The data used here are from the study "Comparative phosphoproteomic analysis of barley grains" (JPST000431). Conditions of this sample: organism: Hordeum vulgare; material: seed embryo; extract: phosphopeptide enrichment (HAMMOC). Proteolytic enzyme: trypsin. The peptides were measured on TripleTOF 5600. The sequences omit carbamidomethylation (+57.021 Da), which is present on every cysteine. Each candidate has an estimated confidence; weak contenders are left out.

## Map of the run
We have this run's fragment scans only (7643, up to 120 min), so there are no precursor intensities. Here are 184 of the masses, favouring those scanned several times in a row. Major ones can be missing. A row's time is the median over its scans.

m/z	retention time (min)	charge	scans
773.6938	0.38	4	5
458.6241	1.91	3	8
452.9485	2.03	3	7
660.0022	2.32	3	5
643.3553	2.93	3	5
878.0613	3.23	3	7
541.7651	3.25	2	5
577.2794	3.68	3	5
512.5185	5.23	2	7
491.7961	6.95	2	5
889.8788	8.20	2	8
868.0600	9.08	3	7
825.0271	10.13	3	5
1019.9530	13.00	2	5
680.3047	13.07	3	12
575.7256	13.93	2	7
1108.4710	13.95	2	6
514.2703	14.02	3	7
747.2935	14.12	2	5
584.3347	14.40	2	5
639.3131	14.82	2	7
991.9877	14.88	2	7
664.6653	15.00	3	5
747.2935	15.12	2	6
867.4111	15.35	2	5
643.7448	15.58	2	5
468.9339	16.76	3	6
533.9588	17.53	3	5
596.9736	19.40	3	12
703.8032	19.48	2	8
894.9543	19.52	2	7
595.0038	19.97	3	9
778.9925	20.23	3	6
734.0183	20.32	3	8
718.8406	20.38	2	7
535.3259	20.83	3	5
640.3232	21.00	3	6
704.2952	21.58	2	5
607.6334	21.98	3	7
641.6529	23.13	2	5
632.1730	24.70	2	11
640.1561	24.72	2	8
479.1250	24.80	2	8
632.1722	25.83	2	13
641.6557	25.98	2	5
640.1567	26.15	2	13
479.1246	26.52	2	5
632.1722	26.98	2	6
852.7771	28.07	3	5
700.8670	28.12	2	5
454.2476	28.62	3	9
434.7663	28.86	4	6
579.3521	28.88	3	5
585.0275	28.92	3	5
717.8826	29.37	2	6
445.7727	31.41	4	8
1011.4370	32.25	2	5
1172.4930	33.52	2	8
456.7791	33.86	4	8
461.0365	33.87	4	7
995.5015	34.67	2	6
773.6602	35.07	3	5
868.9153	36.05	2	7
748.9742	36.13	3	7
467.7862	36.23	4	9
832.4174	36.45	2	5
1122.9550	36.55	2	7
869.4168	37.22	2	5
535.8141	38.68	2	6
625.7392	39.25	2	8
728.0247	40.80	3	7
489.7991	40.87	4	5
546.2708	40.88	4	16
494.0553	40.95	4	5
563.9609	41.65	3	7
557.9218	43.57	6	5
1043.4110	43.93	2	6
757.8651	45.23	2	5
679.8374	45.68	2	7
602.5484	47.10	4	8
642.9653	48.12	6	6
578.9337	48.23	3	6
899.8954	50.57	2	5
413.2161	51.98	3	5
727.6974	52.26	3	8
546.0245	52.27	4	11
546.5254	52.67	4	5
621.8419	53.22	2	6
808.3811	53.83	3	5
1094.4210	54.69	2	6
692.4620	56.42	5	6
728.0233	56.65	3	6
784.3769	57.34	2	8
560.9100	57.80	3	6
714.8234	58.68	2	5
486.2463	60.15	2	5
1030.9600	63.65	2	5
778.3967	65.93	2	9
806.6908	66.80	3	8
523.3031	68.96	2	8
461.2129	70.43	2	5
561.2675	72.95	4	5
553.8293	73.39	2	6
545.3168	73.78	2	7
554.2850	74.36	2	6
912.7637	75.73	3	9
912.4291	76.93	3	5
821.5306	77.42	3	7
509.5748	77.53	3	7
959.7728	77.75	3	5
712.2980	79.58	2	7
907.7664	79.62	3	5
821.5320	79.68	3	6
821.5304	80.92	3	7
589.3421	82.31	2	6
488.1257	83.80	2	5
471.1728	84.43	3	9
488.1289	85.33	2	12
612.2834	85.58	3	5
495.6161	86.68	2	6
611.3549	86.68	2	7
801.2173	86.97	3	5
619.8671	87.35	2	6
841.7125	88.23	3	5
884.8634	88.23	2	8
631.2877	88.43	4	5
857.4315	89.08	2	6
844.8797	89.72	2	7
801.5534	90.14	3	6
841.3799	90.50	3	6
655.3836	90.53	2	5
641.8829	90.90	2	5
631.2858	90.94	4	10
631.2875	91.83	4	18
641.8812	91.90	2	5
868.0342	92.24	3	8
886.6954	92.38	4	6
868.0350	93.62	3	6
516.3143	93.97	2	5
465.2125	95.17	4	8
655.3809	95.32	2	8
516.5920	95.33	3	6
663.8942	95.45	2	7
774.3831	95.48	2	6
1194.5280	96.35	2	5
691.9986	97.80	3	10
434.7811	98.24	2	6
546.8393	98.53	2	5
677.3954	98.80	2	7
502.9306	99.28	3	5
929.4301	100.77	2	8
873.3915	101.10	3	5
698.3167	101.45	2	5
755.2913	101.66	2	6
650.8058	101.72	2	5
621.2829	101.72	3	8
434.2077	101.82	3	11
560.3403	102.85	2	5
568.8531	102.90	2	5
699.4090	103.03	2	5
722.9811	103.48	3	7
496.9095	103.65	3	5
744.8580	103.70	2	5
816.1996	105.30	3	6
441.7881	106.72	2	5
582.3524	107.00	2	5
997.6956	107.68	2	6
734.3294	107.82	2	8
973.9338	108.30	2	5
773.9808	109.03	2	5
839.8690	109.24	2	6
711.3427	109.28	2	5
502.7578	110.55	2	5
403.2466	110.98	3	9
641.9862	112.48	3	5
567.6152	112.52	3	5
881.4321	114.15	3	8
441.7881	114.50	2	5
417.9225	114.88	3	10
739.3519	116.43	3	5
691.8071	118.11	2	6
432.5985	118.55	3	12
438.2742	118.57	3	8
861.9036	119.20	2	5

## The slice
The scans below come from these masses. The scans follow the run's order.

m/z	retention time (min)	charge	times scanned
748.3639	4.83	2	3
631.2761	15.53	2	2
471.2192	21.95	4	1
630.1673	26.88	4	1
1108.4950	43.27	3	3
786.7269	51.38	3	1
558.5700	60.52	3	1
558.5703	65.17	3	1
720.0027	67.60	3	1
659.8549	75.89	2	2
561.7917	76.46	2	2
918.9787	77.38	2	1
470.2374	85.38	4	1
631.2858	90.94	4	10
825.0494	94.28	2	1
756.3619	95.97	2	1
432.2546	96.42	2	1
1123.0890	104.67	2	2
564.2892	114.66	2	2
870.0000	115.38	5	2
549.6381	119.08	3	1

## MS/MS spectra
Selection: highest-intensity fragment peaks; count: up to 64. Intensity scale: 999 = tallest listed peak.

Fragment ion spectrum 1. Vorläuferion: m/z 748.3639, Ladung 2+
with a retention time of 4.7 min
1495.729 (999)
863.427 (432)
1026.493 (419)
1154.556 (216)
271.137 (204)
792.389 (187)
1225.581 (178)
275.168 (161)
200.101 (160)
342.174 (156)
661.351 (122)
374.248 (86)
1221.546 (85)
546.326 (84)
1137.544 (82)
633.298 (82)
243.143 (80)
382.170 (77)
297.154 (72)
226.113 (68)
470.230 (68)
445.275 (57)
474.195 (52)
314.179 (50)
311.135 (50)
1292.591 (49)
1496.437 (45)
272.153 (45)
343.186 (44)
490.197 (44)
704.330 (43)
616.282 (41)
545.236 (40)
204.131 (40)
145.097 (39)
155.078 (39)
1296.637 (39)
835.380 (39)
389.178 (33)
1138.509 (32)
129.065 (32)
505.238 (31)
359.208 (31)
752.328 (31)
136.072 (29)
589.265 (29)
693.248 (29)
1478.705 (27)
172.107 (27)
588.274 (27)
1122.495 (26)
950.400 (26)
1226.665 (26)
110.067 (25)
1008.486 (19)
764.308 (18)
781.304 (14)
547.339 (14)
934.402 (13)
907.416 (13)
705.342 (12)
Ranking: {"AGAAAQYAMDTAVAGK": "99%"}
Assignments: b(2) at 129.065; a(3) at 172.107; b(3) at 200.101; y(2) at 204.131; a(4) at 243.143; b(4) at 271.137; y(3) at 275.168; a(5) at 314.179; b(5) at 342.174; y(5) at 445.275; b(6) at 470.230; y(10)-NH3²⁺ at 505.238; y(6) at 546.326; b(7)-NH3 at 616.282; b(7) at 633.298; y(7) at 661.351; b(8) at 704.330; y(8) at 792.389; b(9) at 835.380; y(9) at 863.427; b(10) at 950.400; y(10)-H2O at 1008.486; y(10) at 1026.493; b(12) at 1122.495; y(11)-NH3 at 1137.544; y(11) at 1154.556; b(13) at 1221.546; y(12) at 1225.581; b(14) at 1292.591; y(13) at 1296.637

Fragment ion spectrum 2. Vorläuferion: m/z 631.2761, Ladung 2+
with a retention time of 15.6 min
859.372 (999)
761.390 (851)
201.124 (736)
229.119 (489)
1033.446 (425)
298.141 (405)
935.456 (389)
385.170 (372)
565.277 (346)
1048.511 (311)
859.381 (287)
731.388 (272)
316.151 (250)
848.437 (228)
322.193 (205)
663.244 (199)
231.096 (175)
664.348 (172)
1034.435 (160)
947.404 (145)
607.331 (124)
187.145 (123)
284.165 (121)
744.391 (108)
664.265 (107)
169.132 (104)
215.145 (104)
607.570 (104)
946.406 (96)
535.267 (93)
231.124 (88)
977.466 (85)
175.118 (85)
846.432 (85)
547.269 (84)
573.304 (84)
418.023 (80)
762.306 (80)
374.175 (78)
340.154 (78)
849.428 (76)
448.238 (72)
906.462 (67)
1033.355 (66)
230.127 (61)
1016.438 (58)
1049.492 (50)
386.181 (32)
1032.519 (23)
Ranking: {"DLSSPVSSS[Phospho]FR": "50%", "DLSSPVS[Phospho]SSFR": "25%", "DLSSPVSS[Phospho]SFR": "20%"}
Assignments for the leading candidate: y(1) at 175.118; a(2) at 201.124; b(2) at 229.119; b(3)-H2O at 298.141; b(3) at 316.151; y(2) at 322.193; b(4)-H2O at 385.170; y(5)-H3PO4 at 565.277; y(5) at 663.244; y(6)-H3PO4 at 664.348; y(7)-H3PO4 at 761.390; y(6) at 762.306; y(8)-H3PO4 at 848.437; y(7) at 859.372; y(9)-H3PO4 at 935.456; y(8) at 946.406; y(9) at 1033.446

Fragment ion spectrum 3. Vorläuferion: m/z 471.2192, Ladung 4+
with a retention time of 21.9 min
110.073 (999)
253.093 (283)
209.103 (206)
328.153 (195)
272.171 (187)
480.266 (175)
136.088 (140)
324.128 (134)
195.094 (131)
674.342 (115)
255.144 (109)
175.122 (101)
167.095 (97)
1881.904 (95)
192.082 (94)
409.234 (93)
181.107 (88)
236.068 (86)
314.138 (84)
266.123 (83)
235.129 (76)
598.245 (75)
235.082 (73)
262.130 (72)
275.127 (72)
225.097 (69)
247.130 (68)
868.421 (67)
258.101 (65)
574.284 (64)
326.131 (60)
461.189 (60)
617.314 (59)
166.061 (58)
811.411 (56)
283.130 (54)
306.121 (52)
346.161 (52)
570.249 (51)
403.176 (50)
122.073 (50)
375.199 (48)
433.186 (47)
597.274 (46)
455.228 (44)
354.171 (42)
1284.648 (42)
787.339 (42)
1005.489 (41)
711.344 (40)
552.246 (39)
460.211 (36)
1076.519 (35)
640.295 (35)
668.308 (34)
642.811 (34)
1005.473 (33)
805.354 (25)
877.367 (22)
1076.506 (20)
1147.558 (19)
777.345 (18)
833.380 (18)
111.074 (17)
Ranking: {"DHAHHHAAHGHGHAHPR": "99%"}
Assignments: imm H at 110.073; y(1) at 175.122; internal-HA-CO at 181.107; internal-HA at 209.103; a(2) at 225.097; b(2)-H2O at 235.082; b(2) at 253.093; y(2)-NH3 at 255.144; internal-AHG at 266.123; y(2) at 272.171; b(3)-H2O at 306.121; b(3) at 324.128; internal-HAH at 346.161; y(3) at 409.234; b(4) at 461.189; y(4) at 480.266; a(5) at 570.249; y(11)²⁺ at 574.284; b(5) at 598.245; y(12)²⁺ at 642.811; y(6) at 674.342; y(13)²⁺ at 711.344; y(7) at 811.411; y(8) at 868.421; b(8) at 877.367; y(9) at 1005.489; y(10) at 1076.519; y(11) at 1147.558

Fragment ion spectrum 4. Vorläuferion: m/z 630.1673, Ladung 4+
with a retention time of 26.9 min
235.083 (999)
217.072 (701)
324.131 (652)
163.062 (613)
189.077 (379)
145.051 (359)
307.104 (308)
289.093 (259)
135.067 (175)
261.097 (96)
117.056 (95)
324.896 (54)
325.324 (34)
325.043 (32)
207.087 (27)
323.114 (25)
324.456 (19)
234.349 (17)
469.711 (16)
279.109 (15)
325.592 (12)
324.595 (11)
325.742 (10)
Ranking: unassigned

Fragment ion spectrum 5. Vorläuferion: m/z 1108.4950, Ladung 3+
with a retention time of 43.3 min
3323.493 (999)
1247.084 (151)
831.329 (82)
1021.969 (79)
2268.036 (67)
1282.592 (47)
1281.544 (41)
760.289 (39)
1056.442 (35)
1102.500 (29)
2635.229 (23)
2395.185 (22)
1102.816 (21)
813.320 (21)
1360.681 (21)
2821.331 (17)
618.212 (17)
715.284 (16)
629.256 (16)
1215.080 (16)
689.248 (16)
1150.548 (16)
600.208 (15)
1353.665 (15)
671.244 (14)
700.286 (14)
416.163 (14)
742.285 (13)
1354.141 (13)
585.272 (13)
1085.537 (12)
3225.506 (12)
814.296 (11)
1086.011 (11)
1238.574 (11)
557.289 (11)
Ranking: {"AMDGQDAAAPQPGAPPHPSS[Phospho]PLTQQAM[Oxidation]ELEGK": "70%", "AMDGQDAAAPQPGAPPHPS[Phospho]SPLTQQAM[Oxidation]ELEGK": "20%"}
Assignments for the leading candidate: y(5)-H2O at 557.289; b(6)-H2O at 600.208; b(6) at 618.212; b(7)-H2O at 671.244; b(7) at 689.248; b(8)-H2O at 742.285; b(8) at 760.289; b(9)-H2O at 813.320; b(9)-NH3 at 814.296; b(9) at 831.329; y(18)²⁺ at 1021.969; b(11) at 1056.442; y(21)-H3PO4²⁺ at 1085.537; y(20)²⁺ at 1086.011; parent-H2O³⁺ at 1102.500; parent-NH3³⁺ at 1102.816; y(10) at 1150.548; y(23)-CH4SO²⁺ at 1215.080; y(23)-NH3²⁺ at 1238.574; y(23)²⁺ at 1247.084; b(14) at 1281.544; y(24)²⁺ at 1282.592; y(12) at 1360.681; y(21) at 2268.036; y(23)-H3PO4 at 2395.185; y(25) at 2635.229; y(27) at 2821.331; parent at 3323.493

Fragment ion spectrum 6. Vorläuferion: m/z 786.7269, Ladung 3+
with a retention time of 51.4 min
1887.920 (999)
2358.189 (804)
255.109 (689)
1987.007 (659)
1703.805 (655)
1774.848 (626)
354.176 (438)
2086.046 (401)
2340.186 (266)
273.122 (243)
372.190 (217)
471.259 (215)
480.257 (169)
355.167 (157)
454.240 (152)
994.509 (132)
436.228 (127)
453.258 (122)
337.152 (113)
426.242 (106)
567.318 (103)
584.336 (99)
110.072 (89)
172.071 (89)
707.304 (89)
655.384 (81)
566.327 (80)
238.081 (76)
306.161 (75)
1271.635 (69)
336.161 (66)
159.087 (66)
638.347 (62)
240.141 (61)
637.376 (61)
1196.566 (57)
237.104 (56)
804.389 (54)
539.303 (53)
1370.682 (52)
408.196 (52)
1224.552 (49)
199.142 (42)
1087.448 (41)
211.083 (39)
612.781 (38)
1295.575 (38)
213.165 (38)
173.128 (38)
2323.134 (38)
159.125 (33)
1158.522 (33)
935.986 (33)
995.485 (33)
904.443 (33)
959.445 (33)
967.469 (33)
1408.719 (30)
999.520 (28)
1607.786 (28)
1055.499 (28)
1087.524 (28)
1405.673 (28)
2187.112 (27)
Ranking: {"NGTVVLAPSNPRDEYQHWFK": "90%"}
Assignments: imm H at 110.072; b(2) at 172.071; b(3)-H2O at 255.109; b(3) at 273.122; b(4)-H2O at 354.176; b(4)-NH3 at 355.167; b(4) at 372.190; b(5)-NH3 at 454.240; b(5) at 471.259; y(3) at 480.257; b(6)-H2O at 566.327; b(6)-NH3 at 567.318; b(6) at 584.336; b(7)-H2O at 637.376; b(7)-NH3 at 638.347; b(7) at 655.384; y(10) at 1405.673; y(13) at 1703.805; y(14) at 1774.848; y(15) at 1887.920; y(16) at 1987.007; y(17) at 2086.046; y(18) at 2187.112; parent at 2358.189

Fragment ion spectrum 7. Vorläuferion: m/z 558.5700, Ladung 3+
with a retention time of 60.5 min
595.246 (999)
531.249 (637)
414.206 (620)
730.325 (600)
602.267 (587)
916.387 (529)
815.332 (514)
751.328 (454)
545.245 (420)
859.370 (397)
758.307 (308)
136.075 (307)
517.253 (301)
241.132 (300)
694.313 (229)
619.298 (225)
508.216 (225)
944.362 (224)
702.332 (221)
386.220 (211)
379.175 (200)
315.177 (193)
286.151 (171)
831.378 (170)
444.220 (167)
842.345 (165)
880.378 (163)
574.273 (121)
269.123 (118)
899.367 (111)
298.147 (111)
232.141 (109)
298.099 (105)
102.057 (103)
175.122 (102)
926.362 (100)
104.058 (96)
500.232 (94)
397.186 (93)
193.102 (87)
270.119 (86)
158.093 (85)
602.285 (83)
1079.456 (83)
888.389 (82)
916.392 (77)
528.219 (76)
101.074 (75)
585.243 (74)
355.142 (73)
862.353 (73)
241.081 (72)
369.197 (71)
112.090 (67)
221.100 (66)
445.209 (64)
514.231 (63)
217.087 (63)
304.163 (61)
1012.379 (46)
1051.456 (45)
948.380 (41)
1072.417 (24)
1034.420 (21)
Ranking: {"REQMGQEGYSEM[Oxidation]GR": "99%"}
Assignments: imm Y at 136.075; y(1)-NH3 at 158.093; y(1) at 175.122; y(2) at 232.141; b(2)-NH3 at 269.123; b(2) at 286.151; y(3)-CH4SO at 315.177; y(3) at 379.175; a(3) at 386.220; b(3)-NH3 at 397.186; b(3) at 414.206; y(4)-CH4SO at 444.220; y(4) at 508.216; a(4) at 517.253; b(4)-NH3 at 528.219; y(5)-CH4SO at 531.249; b(4) at 545.245; a(5) at 574.273; b(5)-NH3 at 585.243; y(5) at 595.246; b(5) at 602.267; y(6)-CH4SO at 694.313; a(6) at 702.332; b(6) at 730.325; y(7)-CH4SO at 751.328; y(6) at 758.307; y(7) at 815.332; a(7) at 831.378; b(7)-NH3 at 842.345; b(7) at 859.370; y(8)-CH4SO at 880.378; a(8) at 888.389; b(8)-NH3 at 899.367; b(8) at 916.392; y(8)-H2O at 926.362; y(8) at 944.362; a(9) at 1051.456; y(9) at 1072.417; b(9) at 1079.456

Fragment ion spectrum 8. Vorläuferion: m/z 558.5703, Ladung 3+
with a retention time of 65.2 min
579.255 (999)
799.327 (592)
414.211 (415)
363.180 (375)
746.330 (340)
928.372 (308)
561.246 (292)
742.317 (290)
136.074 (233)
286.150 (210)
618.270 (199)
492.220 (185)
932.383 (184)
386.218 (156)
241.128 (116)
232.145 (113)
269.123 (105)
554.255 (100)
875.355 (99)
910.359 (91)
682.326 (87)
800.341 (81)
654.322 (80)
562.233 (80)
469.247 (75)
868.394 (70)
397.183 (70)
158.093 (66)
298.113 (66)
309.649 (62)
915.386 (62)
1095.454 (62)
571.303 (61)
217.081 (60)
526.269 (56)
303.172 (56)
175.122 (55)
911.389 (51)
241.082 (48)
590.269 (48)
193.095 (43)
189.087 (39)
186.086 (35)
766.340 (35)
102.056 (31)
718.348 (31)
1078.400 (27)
Same precursor as scan 7, but 5 min later. A modification may sit on another residue here, which would move the fragments between the two sites. Shared peaks include that scan's b(2), b(3) and y(1).
Ranking: {"REQM[Oxidation]GQEGYSEMGR": "99%"}
Assignments: imm E at 102.056; imm Y at 136.074; y(1)-NH3 at 158.093; y(1) at 175.122; internal-GQ at 186.086; internal-SE-CO at 189.087; internal-SE at 217.081; b(2)-NH3 at 269.123; b(2) at 286.150; y(3) at 363.180; a(3) at 386.218; b(3)-NH3 at 397.183; b(3) at 414.211; y(4) at 492.220; b(4) at 561.246; y(5)-NH3 at 562.233; y(5) at 579.255; a(5) at 590.269; b(5) at 618.270; b(6)-CH4SO at 682.326; y(6) at 742.317; b(6) at 746.330; y(7) at 799.327; b(8)-CH4SO at 868.394; b(7) at 875.355; y(8)-H2O at 910.359; y(8) at 928.372; b(8) at 932.383; b(9) at 1095.454

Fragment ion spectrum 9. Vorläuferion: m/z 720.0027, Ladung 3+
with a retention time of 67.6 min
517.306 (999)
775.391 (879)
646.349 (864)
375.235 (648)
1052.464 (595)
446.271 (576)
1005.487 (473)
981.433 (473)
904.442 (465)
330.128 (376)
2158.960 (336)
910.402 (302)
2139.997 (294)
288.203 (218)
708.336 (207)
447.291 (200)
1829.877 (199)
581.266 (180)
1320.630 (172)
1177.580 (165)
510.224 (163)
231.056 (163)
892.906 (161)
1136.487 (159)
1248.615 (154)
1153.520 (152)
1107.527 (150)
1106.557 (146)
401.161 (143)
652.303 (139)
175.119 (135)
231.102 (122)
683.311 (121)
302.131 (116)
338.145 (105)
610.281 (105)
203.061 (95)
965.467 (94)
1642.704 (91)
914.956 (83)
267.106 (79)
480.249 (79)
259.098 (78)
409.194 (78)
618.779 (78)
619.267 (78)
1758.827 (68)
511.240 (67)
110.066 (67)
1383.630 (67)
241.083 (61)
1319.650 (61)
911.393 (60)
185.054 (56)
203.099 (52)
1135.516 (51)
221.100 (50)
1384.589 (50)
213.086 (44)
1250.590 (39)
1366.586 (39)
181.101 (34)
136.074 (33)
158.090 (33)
Ranking: {"DDVATAEHAAATTEEEAASLR": "99%"}
Assignments: y(1)-NH3 at 158.090; y(1) at 175.119; y(2) at 288.203; a(3) at 302.131; b(3) at 330.128; internal-AEH at 338.145; y(3) at 375.235; b(4) at 401.161; y(4) at 446.271; y(5) at 517.306; b(13)-H2O²⁺ at 618.779; y(6) at 646.349; b(14)-H2O²⁺ at 683.311; y(7) at 775.391; y(8) at 904.442; b(9) at 910.402; b(10) at 981.433; y(9) at 1005.487; b(11) at 1052.464; b(12)-H2O at 1135.516; b(12) at 1153.520; y(11) at 1177.580; y(12) at 1248.615; y(13) at 1319.650

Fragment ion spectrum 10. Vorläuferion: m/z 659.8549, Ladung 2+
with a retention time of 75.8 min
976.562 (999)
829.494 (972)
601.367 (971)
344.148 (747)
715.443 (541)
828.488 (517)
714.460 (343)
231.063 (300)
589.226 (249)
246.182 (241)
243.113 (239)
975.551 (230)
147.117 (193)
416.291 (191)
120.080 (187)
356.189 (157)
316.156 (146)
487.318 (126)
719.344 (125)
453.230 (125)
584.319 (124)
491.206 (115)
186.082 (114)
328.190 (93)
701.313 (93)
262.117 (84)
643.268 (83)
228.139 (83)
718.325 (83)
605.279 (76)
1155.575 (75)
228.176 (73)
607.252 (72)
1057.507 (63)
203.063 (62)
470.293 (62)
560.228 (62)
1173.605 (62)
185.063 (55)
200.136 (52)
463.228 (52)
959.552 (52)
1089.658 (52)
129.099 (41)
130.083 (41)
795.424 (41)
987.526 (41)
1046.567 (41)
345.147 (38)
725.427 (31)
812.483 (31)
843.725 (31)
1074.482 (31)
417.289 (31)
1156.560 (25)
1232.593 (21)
Ranking: {"DDLFNINAGIVK": "99%"}
Assignments: imm F at 120.080; a(2) at 203.063; b(2) at 231.063; y(2) at 246.182; internal-FN at 262.117; a(3) at 316.156; b(3) at 344.148; y(4) at 416.291; y(5)-NH3 at 470.293; y(5) at 487.318; b(4) at 491.206; y(6) at 601.367; b(6)-NH3 at 701.313; y(7) at 714.460; y(8) at 828.488; y(9) at 975.551; b(11)-NH3 at 1155.575

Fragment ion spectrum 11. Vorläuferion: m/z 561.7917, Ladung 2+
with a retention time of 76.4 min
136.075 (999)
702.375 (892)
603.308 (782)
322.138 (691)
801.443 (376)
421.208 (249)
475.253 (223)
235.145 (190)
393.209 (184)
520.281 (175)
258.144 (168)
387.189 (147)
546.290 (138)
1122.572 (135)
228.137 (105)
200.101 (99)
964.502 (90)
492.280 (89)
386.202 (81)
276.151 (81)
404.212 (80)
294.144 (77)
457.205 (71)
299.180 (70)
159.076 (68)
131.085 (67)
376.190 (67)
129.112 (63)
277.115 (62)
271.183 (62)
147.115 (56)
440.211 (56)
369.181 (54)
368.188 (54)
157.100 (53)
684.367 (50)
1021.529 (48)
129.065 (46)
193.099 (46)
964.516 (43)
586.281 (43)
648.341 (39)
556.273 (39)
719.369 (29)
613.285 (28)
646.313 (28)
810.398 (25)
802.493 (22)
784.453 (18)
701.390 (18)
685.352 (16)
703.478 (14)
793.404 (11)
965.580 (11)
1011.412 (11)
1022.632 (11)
Ranking: {"TGYVVGAAQEK": "99%"}
Assignments: internal-GA at 129.065; imm Y at 136.075; y(1) at 147.115; b(2) at 159.076; internal-AQ at 200.101; y(2)-H2O at 258.144; y(2) at 276.151; a(3) at 294.144; b(3) at 322.138; y(3)-H2O at 386.202; y(3)-NH3 at 387.189; a(4) at 393.209; y(3) at 404.212; b(4) at 421.208; y(4) at 475.253; a(5) at 492.280; b(5) at 520.281; y(5) at 546.290; y(6)-NH3 at 586.281; y(6) at 603.308; b(7) at 648.341; y(7)-H2O at 684.367; y(7)-NH3 at 685.352; y(7) at 702.375; b(8) at 719.369; y(8) at 801.443; y(9) at 964.516; y(10) at 1021.529; parent at 1122.572

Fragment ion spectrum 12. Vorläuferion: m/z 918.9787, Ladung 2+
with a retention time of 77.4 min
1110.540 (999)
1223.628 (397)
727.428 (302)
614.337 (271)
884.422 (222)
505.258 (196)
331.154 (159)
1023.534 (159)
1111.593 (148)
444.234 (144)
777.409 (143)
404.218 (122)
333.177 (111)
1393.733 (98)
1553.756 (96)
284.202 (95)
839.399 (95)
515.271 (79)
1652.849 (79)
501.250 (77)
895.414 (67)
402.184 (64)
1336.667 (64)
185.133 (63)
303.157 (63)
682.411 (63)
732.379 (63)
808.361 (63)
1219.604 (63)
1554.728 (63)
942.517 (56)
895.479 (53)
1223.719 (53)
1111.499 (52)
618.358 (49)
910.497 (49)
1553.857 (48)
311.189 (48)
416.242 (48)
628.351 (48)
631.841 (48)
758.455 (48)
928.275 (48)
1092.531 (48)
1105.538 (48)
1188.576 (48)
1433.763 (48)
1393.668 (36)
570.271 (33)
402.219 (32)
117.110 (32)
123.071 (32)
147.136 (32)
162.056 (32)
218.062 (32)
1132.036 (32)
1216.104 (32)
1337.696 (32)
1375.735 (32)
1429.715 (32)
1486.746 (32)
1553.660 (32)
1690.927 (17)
Ranking: {"IAVCGLISQYNLTAGEK": "99%"}
Assignments: internal-CG at 218.062; b(3) at 284.202; y(3) at 333.177; y(4) at 404.218; b(4) at 444.234; b(5) at 501.250; y(5) at 505.258; b(6) at 614.337; y(6) at 618.358; b(7) at 727.428; y(7) at 732.379; b(9) at 942.517; y(10)-H2O at 1092.531; y(10) at 1110.540; b(11) at 1219.604; y(11) at 1223.628; y(13)-H2O at 1375.735; y(13) at 1393.733; b(13) at 1433.763; b(14)-H2O at 1486.746; y(14) at 1553.756; y(15) at 1652.849

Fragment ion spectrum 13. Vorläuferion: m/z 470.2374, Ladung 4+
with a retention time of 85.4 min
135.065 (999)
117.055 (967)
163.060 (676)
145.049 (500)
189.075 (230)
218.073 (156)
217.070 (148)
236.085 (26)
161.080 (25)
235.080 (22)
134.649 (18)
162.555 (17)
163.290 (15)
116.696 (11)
Ranking: none found

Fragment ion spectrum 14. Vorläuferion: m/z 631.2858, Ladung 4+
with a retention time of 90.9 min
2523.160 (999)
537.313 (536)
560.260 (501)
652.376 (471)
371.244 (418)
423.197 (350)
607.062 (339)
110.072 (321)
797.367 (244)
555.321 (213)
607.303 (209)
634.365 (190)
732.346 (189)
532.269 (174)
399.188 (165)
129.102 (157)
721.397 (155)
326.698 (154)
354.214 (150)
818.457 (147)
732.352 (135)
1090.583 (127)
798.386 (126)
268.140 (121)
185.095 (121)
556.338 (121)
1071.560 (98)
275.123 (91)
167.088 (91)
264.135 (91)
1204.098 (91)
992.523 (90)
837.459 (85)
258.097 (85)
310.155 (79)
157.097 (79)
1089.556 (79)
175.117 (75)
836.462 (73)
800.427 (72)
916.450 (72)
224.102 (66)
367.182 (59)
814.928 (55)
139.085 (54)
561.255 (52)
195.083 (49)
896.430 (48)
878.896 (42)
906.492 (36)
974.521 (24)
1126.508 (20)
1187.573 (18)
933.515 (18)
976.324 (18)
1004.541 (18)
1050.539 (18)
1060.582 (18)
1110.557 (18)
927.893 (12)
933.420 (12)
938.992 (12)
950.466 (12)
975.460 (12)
Ranking: {"[Acetyl]-AATHHPAS[Phospho]PTGGKPSSPS[Phospho]PPSPVR": "45%", "[Acetyl]-AATHHPAS[Phospho]PTGGKPSS[Phospho]PSPPSPVR": "40%", "[Acetyl]-AATHHPAS[Phospho]PTGGKPS[Phospho]SPSPPSPVR": "10%"}
Assignments for the leading candidate: imm H at 110.072; a(2) at 157.097; y(1) at 175.117; b(2) at 185.095; internal-ATH at 310.155; y(6)²⁺ at 326.698; y(3)-NH3 at 354.214; y(3) at 371.244; b(8)-H3PO4²⁺ at 399.188; b(4) at 423.197; y(5)-H2O at 537.313; y(5) at 555.321; b(5) at 560.260; y(6)-H2O at 634.365; y(6) at 652.376; y(7)-H3PO4 at 721.397; b(8)-H3PO4 at 797.367; y(8)-H3PO4 at 818.457; y(18)²⁺ at 933.420; y(10)-H3PO4 at 992.523; y(11)-H3PO4 at 1089.556

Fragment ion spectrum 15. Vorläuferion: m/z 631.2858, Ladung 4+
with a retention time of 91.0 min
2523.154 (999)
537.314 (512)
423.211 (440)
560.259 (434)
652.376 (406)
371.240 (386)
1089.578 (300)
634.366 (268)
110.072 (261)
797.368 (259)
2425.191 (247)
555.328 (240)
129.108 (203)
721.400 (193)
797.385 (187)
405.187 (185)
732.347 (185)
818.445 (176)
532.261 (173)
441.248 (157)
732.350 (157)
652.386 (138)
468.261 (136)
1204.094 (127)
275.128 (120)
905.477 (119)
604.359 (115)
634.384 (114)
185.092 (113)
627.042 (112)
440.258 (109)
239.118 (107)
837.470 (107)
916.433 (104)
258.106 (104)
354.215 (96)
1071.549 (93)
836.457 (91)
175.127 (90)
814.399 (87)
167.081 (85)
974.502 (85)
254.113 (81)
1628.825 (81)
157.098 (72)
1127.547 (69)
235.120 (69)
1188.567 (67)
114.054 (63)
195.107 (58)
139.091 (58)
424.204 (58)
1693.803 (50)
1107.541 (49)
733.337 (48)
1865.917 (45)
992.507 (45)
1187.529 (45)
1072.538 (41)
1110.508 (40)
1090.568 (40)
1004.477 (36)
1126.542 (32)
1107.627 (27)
Ranking: {"[Acetyl]-AATHHPAS[Phospho]PTGGKPSSPS[Phospho]PPSPVR": "80%", "[Acetyl]-AATHHPAS[Phospho]PTGGKPSSPSPPS[Phospho]PVR": "20%"}
Assignments for the leading candidate: imm H at 110.072; b(1) at 114.054; a(2) at 157.098; b(2)-H2O at 167.081; b(2) at 185.092; internal-HP at 235.120; internal-HH at 275.128; y(3)-NH3 at 354.215; y(3) at 371.240; b(4)-H2O at 405.187; y(4)-H2O at 440.258; y(4)-NH3 at 441.248; a(5) at 532.261; y(5)-H2O at 537.314; y(5) at 555.328; b(5) at 560.259; y(6)-H2O at 634.366; y(6) at 652.376; y(7)-H3PO4 at 721.400; b(8)-H3PO4 at 797.368; y(16)²⁺ at 814.399; y(8)-H3PO4 at 818.445; y(9)-H3PO4 at 905.477; y(8) at 916.433; y(10)-H3PO4 at 992.507; y(11)-H3PO4 at 1089.578; y(11) at 1187.529

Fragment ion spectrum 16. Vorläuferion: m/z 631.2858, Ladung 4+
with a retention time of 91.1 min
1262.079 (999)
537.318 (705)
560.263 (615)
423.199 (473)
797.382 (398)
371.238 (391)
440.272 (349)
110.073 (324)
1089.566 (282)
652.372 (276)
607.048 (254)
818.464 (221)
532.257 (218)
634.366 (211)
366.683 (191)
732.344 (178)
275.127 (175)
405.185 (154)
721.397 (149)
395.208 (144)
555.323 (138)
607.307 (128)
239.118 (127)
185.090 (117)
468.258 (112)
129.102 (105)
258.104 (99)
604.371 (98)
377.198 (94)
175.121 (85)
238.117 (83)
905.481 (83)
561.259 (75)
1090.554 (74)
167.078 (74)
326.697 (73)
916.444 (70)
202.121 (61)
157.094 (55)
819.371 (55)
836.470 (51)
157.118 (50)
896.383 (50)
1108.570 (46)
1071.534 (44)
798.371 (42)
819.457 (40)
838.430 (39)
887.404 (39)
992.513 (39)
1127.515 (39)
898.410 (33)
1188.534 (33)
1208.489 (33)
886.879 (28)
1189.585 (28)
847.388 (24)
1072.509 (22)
Ranking: {"[Acetyl]-AATHHPAS[Phospho]PTGGKPSSPS[Phospho]PPSPVR": "60%", "[Acetyl]-AATHHPAS[Phospho]PTGGKPSSPSPPS[Phospho]PVR": "35%"}
Assignments for the leading candidate: imm H at 110.073; y(1) at 175.121; b(2) at 185.090; internal-HH at 275.127; y(6)²⁺ at 326.697; y(3) at 371.238; b(4)-H2O at 405.185; b(4) at 423.199; y(5)-H2O at 537.318; y(5) at 555.323; b(5) at 560.263; y(6)-H2O at 634.366; y(6) at 652.372; y(7)-H3PO4 at 721.397; b(8)-H3PO4 at 797.382; y(8)-H3PO4 at 818.464; y(7) at 819.371; b(18)-H3PO4²⁺ at 886.879; y(8)-H2O at 898.410; y(9)-H3PO4 at 905.481; y(8) at 916.444; y(10)-H3PO4 at 992.513; y(11)-H3PO4 at 1089.566

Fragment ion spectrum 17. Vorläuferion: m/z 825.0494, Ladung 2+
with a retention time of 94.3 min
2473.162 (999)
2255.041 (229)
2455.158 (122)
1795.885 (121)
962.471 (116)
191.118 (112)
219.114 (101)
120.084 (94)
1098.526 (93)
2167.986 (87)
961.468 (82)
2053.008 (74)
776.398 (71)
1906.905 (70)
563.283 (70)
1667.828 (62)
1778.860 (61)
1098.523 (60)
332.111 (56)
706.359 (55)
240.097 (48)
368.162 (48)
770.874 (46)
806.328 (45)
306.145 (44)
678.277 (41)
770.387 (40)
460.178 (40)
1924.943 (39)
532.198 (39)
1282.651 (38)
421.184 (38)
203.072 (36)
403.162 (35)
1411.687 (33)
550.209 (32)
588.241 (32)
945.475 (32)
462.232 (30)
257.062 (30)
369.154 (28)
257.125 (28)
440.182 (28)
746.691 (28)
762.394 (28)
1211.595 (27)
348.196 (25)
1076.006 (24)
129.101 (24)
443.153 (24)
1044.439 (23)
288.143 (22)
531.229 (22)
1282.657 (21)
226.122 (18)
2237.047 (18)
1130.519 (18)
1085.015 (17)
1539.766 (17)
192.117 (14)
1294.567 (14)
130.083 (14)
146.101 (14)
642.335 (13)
Ranking: not identified

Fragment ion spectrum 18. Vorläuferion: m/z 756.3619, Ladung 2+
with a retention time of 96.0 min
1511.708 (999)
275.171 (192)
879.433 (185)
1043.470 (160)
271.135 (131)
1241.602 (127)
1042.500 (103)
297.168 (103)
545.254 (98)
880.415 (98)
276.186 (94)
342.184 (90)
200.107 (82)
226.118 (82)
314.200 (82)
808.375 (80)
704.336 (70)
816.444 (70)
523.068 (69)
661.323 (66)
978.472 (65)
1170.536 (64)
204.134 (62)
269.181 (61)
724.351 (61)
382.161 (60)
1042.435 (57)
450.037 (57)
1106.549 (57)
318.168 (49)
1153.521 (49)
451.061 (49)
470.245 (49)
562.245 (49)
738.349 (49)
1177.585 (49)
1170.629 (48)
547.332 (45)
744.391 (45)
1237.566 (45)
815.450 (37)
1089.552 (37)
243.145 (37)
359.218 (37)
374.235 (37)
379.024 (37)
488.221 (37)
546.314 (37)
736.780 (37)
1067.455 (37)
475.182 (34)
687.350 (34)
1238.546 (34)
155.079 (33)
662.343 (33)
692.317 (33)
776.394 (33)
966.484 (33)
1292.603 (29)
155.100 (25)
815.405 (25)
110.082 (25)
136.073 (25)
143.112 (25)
Compared with scan 1, this peptide measures about 16.00 Da heavier. The peaks in common include scan 1's b(3), b(4), b(5), b(8), y(2), y(3) and y(6). Moved by the same mass: that scan's b(13) to 1237.566, y(8) to 808.375, y(9) to 879.433, y(10) to 1042.500, y(11) to 1170.536.
Ranking: {"AGAAAQYAM[Oxidation]DTAVAGK": "99%"}
Assignments: imm Y at 136.073; b(3) at 200.107; y(2) at 204.134; a(4) at 243.145; b(4) at 271.135; y(3) at 275.171; b(5) at 342.184; y(4) at 374.235; y(6) at 546.314; b(8) at 704.336; y(8)-CH4SO at 744.391; y(8) at 808.375; y(9) at 879.433; y(10) at 1042.500; b(11) at 1067.455; y(11)-CH4SO at 1106.549; y(11)-NH3 at 1153.521; y(11) at 1170.536; y(12)-CH4SO at 1177.585; b(13) at 1237.566; y(12) at 1241.602; parent at 1511.708

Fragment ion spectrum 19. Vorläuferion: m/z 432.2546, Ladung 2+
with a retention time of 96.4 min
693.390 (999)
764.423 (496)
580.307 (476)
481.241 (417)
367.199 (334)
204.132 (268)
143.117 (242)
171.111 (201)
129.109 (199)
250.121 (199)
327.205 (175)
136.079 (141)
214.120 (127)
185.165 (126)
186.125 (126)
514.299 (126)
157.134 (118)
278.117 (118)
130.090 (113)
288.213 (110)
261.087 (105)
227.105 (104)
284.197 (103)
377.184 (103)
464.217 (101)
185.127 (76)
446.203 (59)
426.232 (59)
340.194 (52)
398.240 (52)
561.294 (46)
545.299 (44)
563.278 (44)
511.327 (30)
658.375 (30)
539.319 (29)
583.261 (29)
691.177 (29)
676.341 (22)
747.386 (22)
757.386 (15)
Ranking: {"VALVNYGK": "99%"}
Assignments: a(2) at 143.117; internal-AL-CO at 157.134; b(2) at 171.111; internal-AL at 185.127; y(2) at 204.132; internal-VN at 214.120; b(3) at 284.197; y(3) at 367.199; internal-VNY at 377.184; internal-ALVN at 398.240; y(4)-NH3 at 464.217; y(4) at 481.241; y(5)-NH3 at 563.278; y(5) at 580.307; y(6) at 693.390; y(7) at 764.423

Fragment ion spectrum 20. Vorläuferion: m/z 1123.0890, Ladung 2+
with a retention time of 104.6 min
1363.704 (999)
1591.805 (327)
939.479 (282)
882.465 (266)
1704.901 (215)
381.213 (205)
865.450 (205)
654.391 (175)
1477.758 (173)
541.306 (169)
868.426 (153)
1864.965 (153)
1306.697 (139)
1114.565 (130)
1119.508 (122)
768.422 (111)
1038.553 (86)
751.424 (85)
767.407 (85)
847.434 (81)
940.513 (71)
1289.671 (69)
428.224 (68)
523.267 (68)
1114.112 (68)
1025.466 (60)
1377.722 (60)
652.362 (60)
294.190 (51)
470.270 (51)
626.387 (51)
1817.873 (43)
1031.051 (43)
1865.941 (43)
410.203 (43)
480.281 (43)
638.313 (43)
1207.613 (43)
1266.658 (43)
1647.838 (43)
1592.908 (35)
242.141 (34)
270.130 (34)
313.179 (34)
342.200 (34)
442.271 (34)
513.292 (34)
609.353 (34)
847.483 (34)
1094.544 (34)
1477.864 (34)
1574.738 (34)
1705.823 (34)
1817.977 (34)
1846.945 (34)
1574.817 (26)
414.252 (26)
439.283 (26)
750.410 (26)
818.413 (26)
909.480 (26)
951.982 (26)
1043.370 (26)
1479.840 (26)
Ranking: {"AIGADLLNNPDLVATDATVSFK": "99%"}
Assignments: internal-DLL at 342.200; y(3) at 381.213; b(5)-H2O at 410.203; y(4) at 480.281; b(6) at 541.306; a(7) at 626.387; y(6) at 652.362; b(7) at 654.391; b(8)-H2O at 750.410; y(7) at 767.407; b(8) at 768.422; b(9)-NH3 at 865.450; y(8) at 868.426; b(9) at 882.465; y(17)²⁺ at 909.480; y(9) at 939.479; y(10) at 1038.553; b(11) at 1094.544; parent-NH3²⁺ at 1114.565; b(12) at 1207.613; y(12) at 1266.658; b(13)-NH3 at 1289.671; b(13) at 1306.697; y(13) at 1363.704; b(14) at 1377.722; y(14) at 1477.758; y(15) at 1591.805; b(17)-NH3 at 1647.838; y(16) at 1704.901; y(17) at 1817.977; b(19)-H2O at 1846.945; b(19) at 1864.965

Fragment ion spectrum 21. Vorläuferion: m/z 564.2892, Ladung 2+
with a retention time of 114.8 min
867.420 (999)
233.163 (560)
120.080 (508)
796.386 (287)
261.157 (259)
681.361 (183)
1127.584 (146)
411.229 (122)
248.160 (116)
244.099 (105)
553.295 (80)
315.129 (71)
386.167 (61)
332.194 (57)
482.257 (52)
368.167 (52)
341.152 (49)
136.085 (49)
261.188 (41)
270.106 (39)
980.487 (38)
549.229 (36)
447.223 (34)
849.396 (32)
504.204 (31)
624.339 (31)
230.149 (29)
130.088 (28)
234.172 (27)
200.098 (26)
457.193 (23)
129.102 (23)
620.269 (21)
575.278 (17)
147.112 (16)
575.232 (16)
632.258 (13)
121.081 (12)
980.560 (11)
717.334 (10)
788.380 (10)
Ranking: {"FLADGAAAYTK": "99%"}
Assignments: imm F at 120.080; imm F M+1 at 121.081; y(1)-H2O at 129.102; y(1)-NH3 at 130.088; y(1) at 147.112; y(2)-H2O at 230.149; a(2) at 233.163; y(2) at 248.160; b(2) at 261.157; internal-ADGA at 315.129; b(3) at 332.194; y(3) at 411.229; b(4) at 447.223; y(4) at 482.257; y(5) at 553.295; b(6) at 575.278; y(6) at 624.339; y(7) at 681.361; y(8) at 796.386; y(9)-H2O at 849.396; y(9) at 867.420; y(10) at 980.487

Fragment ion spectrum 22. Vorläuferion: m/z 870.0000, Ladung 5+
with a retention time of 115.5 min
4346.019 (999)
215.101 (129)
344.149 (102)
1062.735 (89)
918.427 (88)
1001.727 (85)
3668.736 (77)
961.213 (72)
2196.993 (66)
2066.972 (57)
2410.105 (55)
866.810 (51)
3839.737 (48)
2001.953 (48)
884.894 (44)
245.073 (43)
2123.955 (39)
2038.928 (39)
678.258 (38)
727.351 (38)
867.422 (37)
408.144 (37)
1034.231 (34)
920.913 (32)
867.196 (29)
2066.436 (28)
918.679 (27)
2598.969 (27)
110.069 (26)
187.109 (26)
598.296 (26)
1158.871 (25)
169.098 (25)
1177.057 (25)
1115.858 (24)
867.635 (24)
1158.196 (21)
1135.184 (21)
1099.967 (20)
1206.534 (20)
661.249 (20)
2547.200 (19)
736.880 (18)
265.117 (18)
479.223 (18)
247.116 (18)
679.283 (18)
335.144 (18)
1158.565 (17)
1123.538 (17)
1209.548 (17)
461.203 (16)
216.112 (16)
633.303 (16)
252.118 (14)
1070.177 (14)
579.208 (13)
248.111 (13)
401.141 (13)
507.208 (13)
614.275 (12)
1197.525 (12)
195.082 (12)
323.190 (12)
Ranking: none found

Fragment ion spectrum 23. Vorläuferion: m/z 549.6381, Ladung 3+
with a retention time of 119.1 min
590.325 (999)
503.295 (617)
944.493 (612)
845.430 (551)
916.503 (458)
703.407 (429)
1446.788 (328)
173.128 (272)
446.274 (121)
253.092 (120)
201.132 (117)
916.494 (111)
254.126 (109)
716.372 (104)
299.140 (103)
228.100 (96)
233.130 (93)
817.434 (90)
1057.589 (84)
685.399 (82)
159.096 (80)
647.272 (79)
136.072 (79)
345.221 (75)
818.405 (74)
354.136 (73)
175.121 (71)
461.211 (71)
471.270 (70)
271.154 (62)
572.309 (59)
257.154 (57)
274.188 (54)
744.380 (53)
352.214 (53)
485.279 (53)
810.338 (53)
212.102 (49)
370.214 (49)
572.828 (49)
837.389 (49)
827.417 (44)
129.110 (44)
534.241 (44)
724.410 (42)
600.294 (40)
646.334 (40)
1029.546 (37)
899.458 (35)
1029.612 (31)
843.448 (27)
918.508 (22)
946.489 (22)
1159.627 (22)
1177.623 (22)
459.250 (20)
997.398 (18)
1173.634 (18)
Ranking: {"TVNRPYGGVLSGTAVR": "99%"}
Assignments: a(2) at 173.128; y(1) at 175.121; internal-NR at 271.154; y(2) at 274.188; y(3) at 345.221; y(7)²⁺ at 352.214; y(4) at 446.274; b(4) at 471.270; y(5)-H2O at 485.279; y(5) at 503.295; y(6)-H2O at 572.309; y(6) at 590.325; y(7)-H2O at 685.399; y(7) at 703.407; a(8) at 817.434; b(8)-H2O at 827.417; b(8) at 845.430; a(9) at 916.503; b(9) at 944.493; b(10) at 1057.589; y(12)-NH3 at 1159.627; y(14) at 1446.788

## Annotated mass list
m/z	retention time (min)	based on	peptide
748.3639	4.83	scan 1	AGAAAQYAMDTAVAGK
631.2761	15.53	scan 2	DLSSPVSSS[Phospho]FR (site uncertain)
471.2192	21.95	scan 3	DHAHHHAAHGHGHAHPR
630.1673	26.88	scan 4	no label
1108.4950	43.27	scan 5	AMDGQDAAAPQPGAPPHPSS[Phospho]PLTQQAM[Oxidation]ELEGK (site uncertain)
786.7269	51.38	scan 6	NGTVVLAPSNPRDEYQHWFK
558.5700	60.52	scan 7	REQMGQEGYSEM[Oxidation]GR
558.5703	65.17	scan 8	REQM[Oxidation]GQEGYSEMGR
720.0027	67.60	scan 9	DDVATAEHAAATTEEEAASLR
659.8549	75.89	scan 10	DDLFNINAGIVK
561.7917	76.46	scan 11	TGYVVGAAQEK
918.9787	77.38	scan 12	IAVCGLISQYNLTAGEK
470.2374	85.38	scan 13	no label
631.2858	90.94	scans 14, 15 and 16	[Acetyl]-AATHHPAS[Phospho]PTGGKPSSPS[Phospho]PPSPVR (site uncertain)
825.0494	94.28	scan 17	no label
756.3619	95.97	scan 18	AGAAAQYAM[Oxidation]DTAVAGK
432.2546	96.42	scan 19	VALVNYGK
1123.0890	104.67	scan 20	AIGADLLNNPDLVATDATVSFK
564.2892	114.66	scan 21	FLADGAAAYTK
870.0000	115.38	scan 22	no label
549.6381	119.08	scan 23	TVNRPYGGVLSGTAVR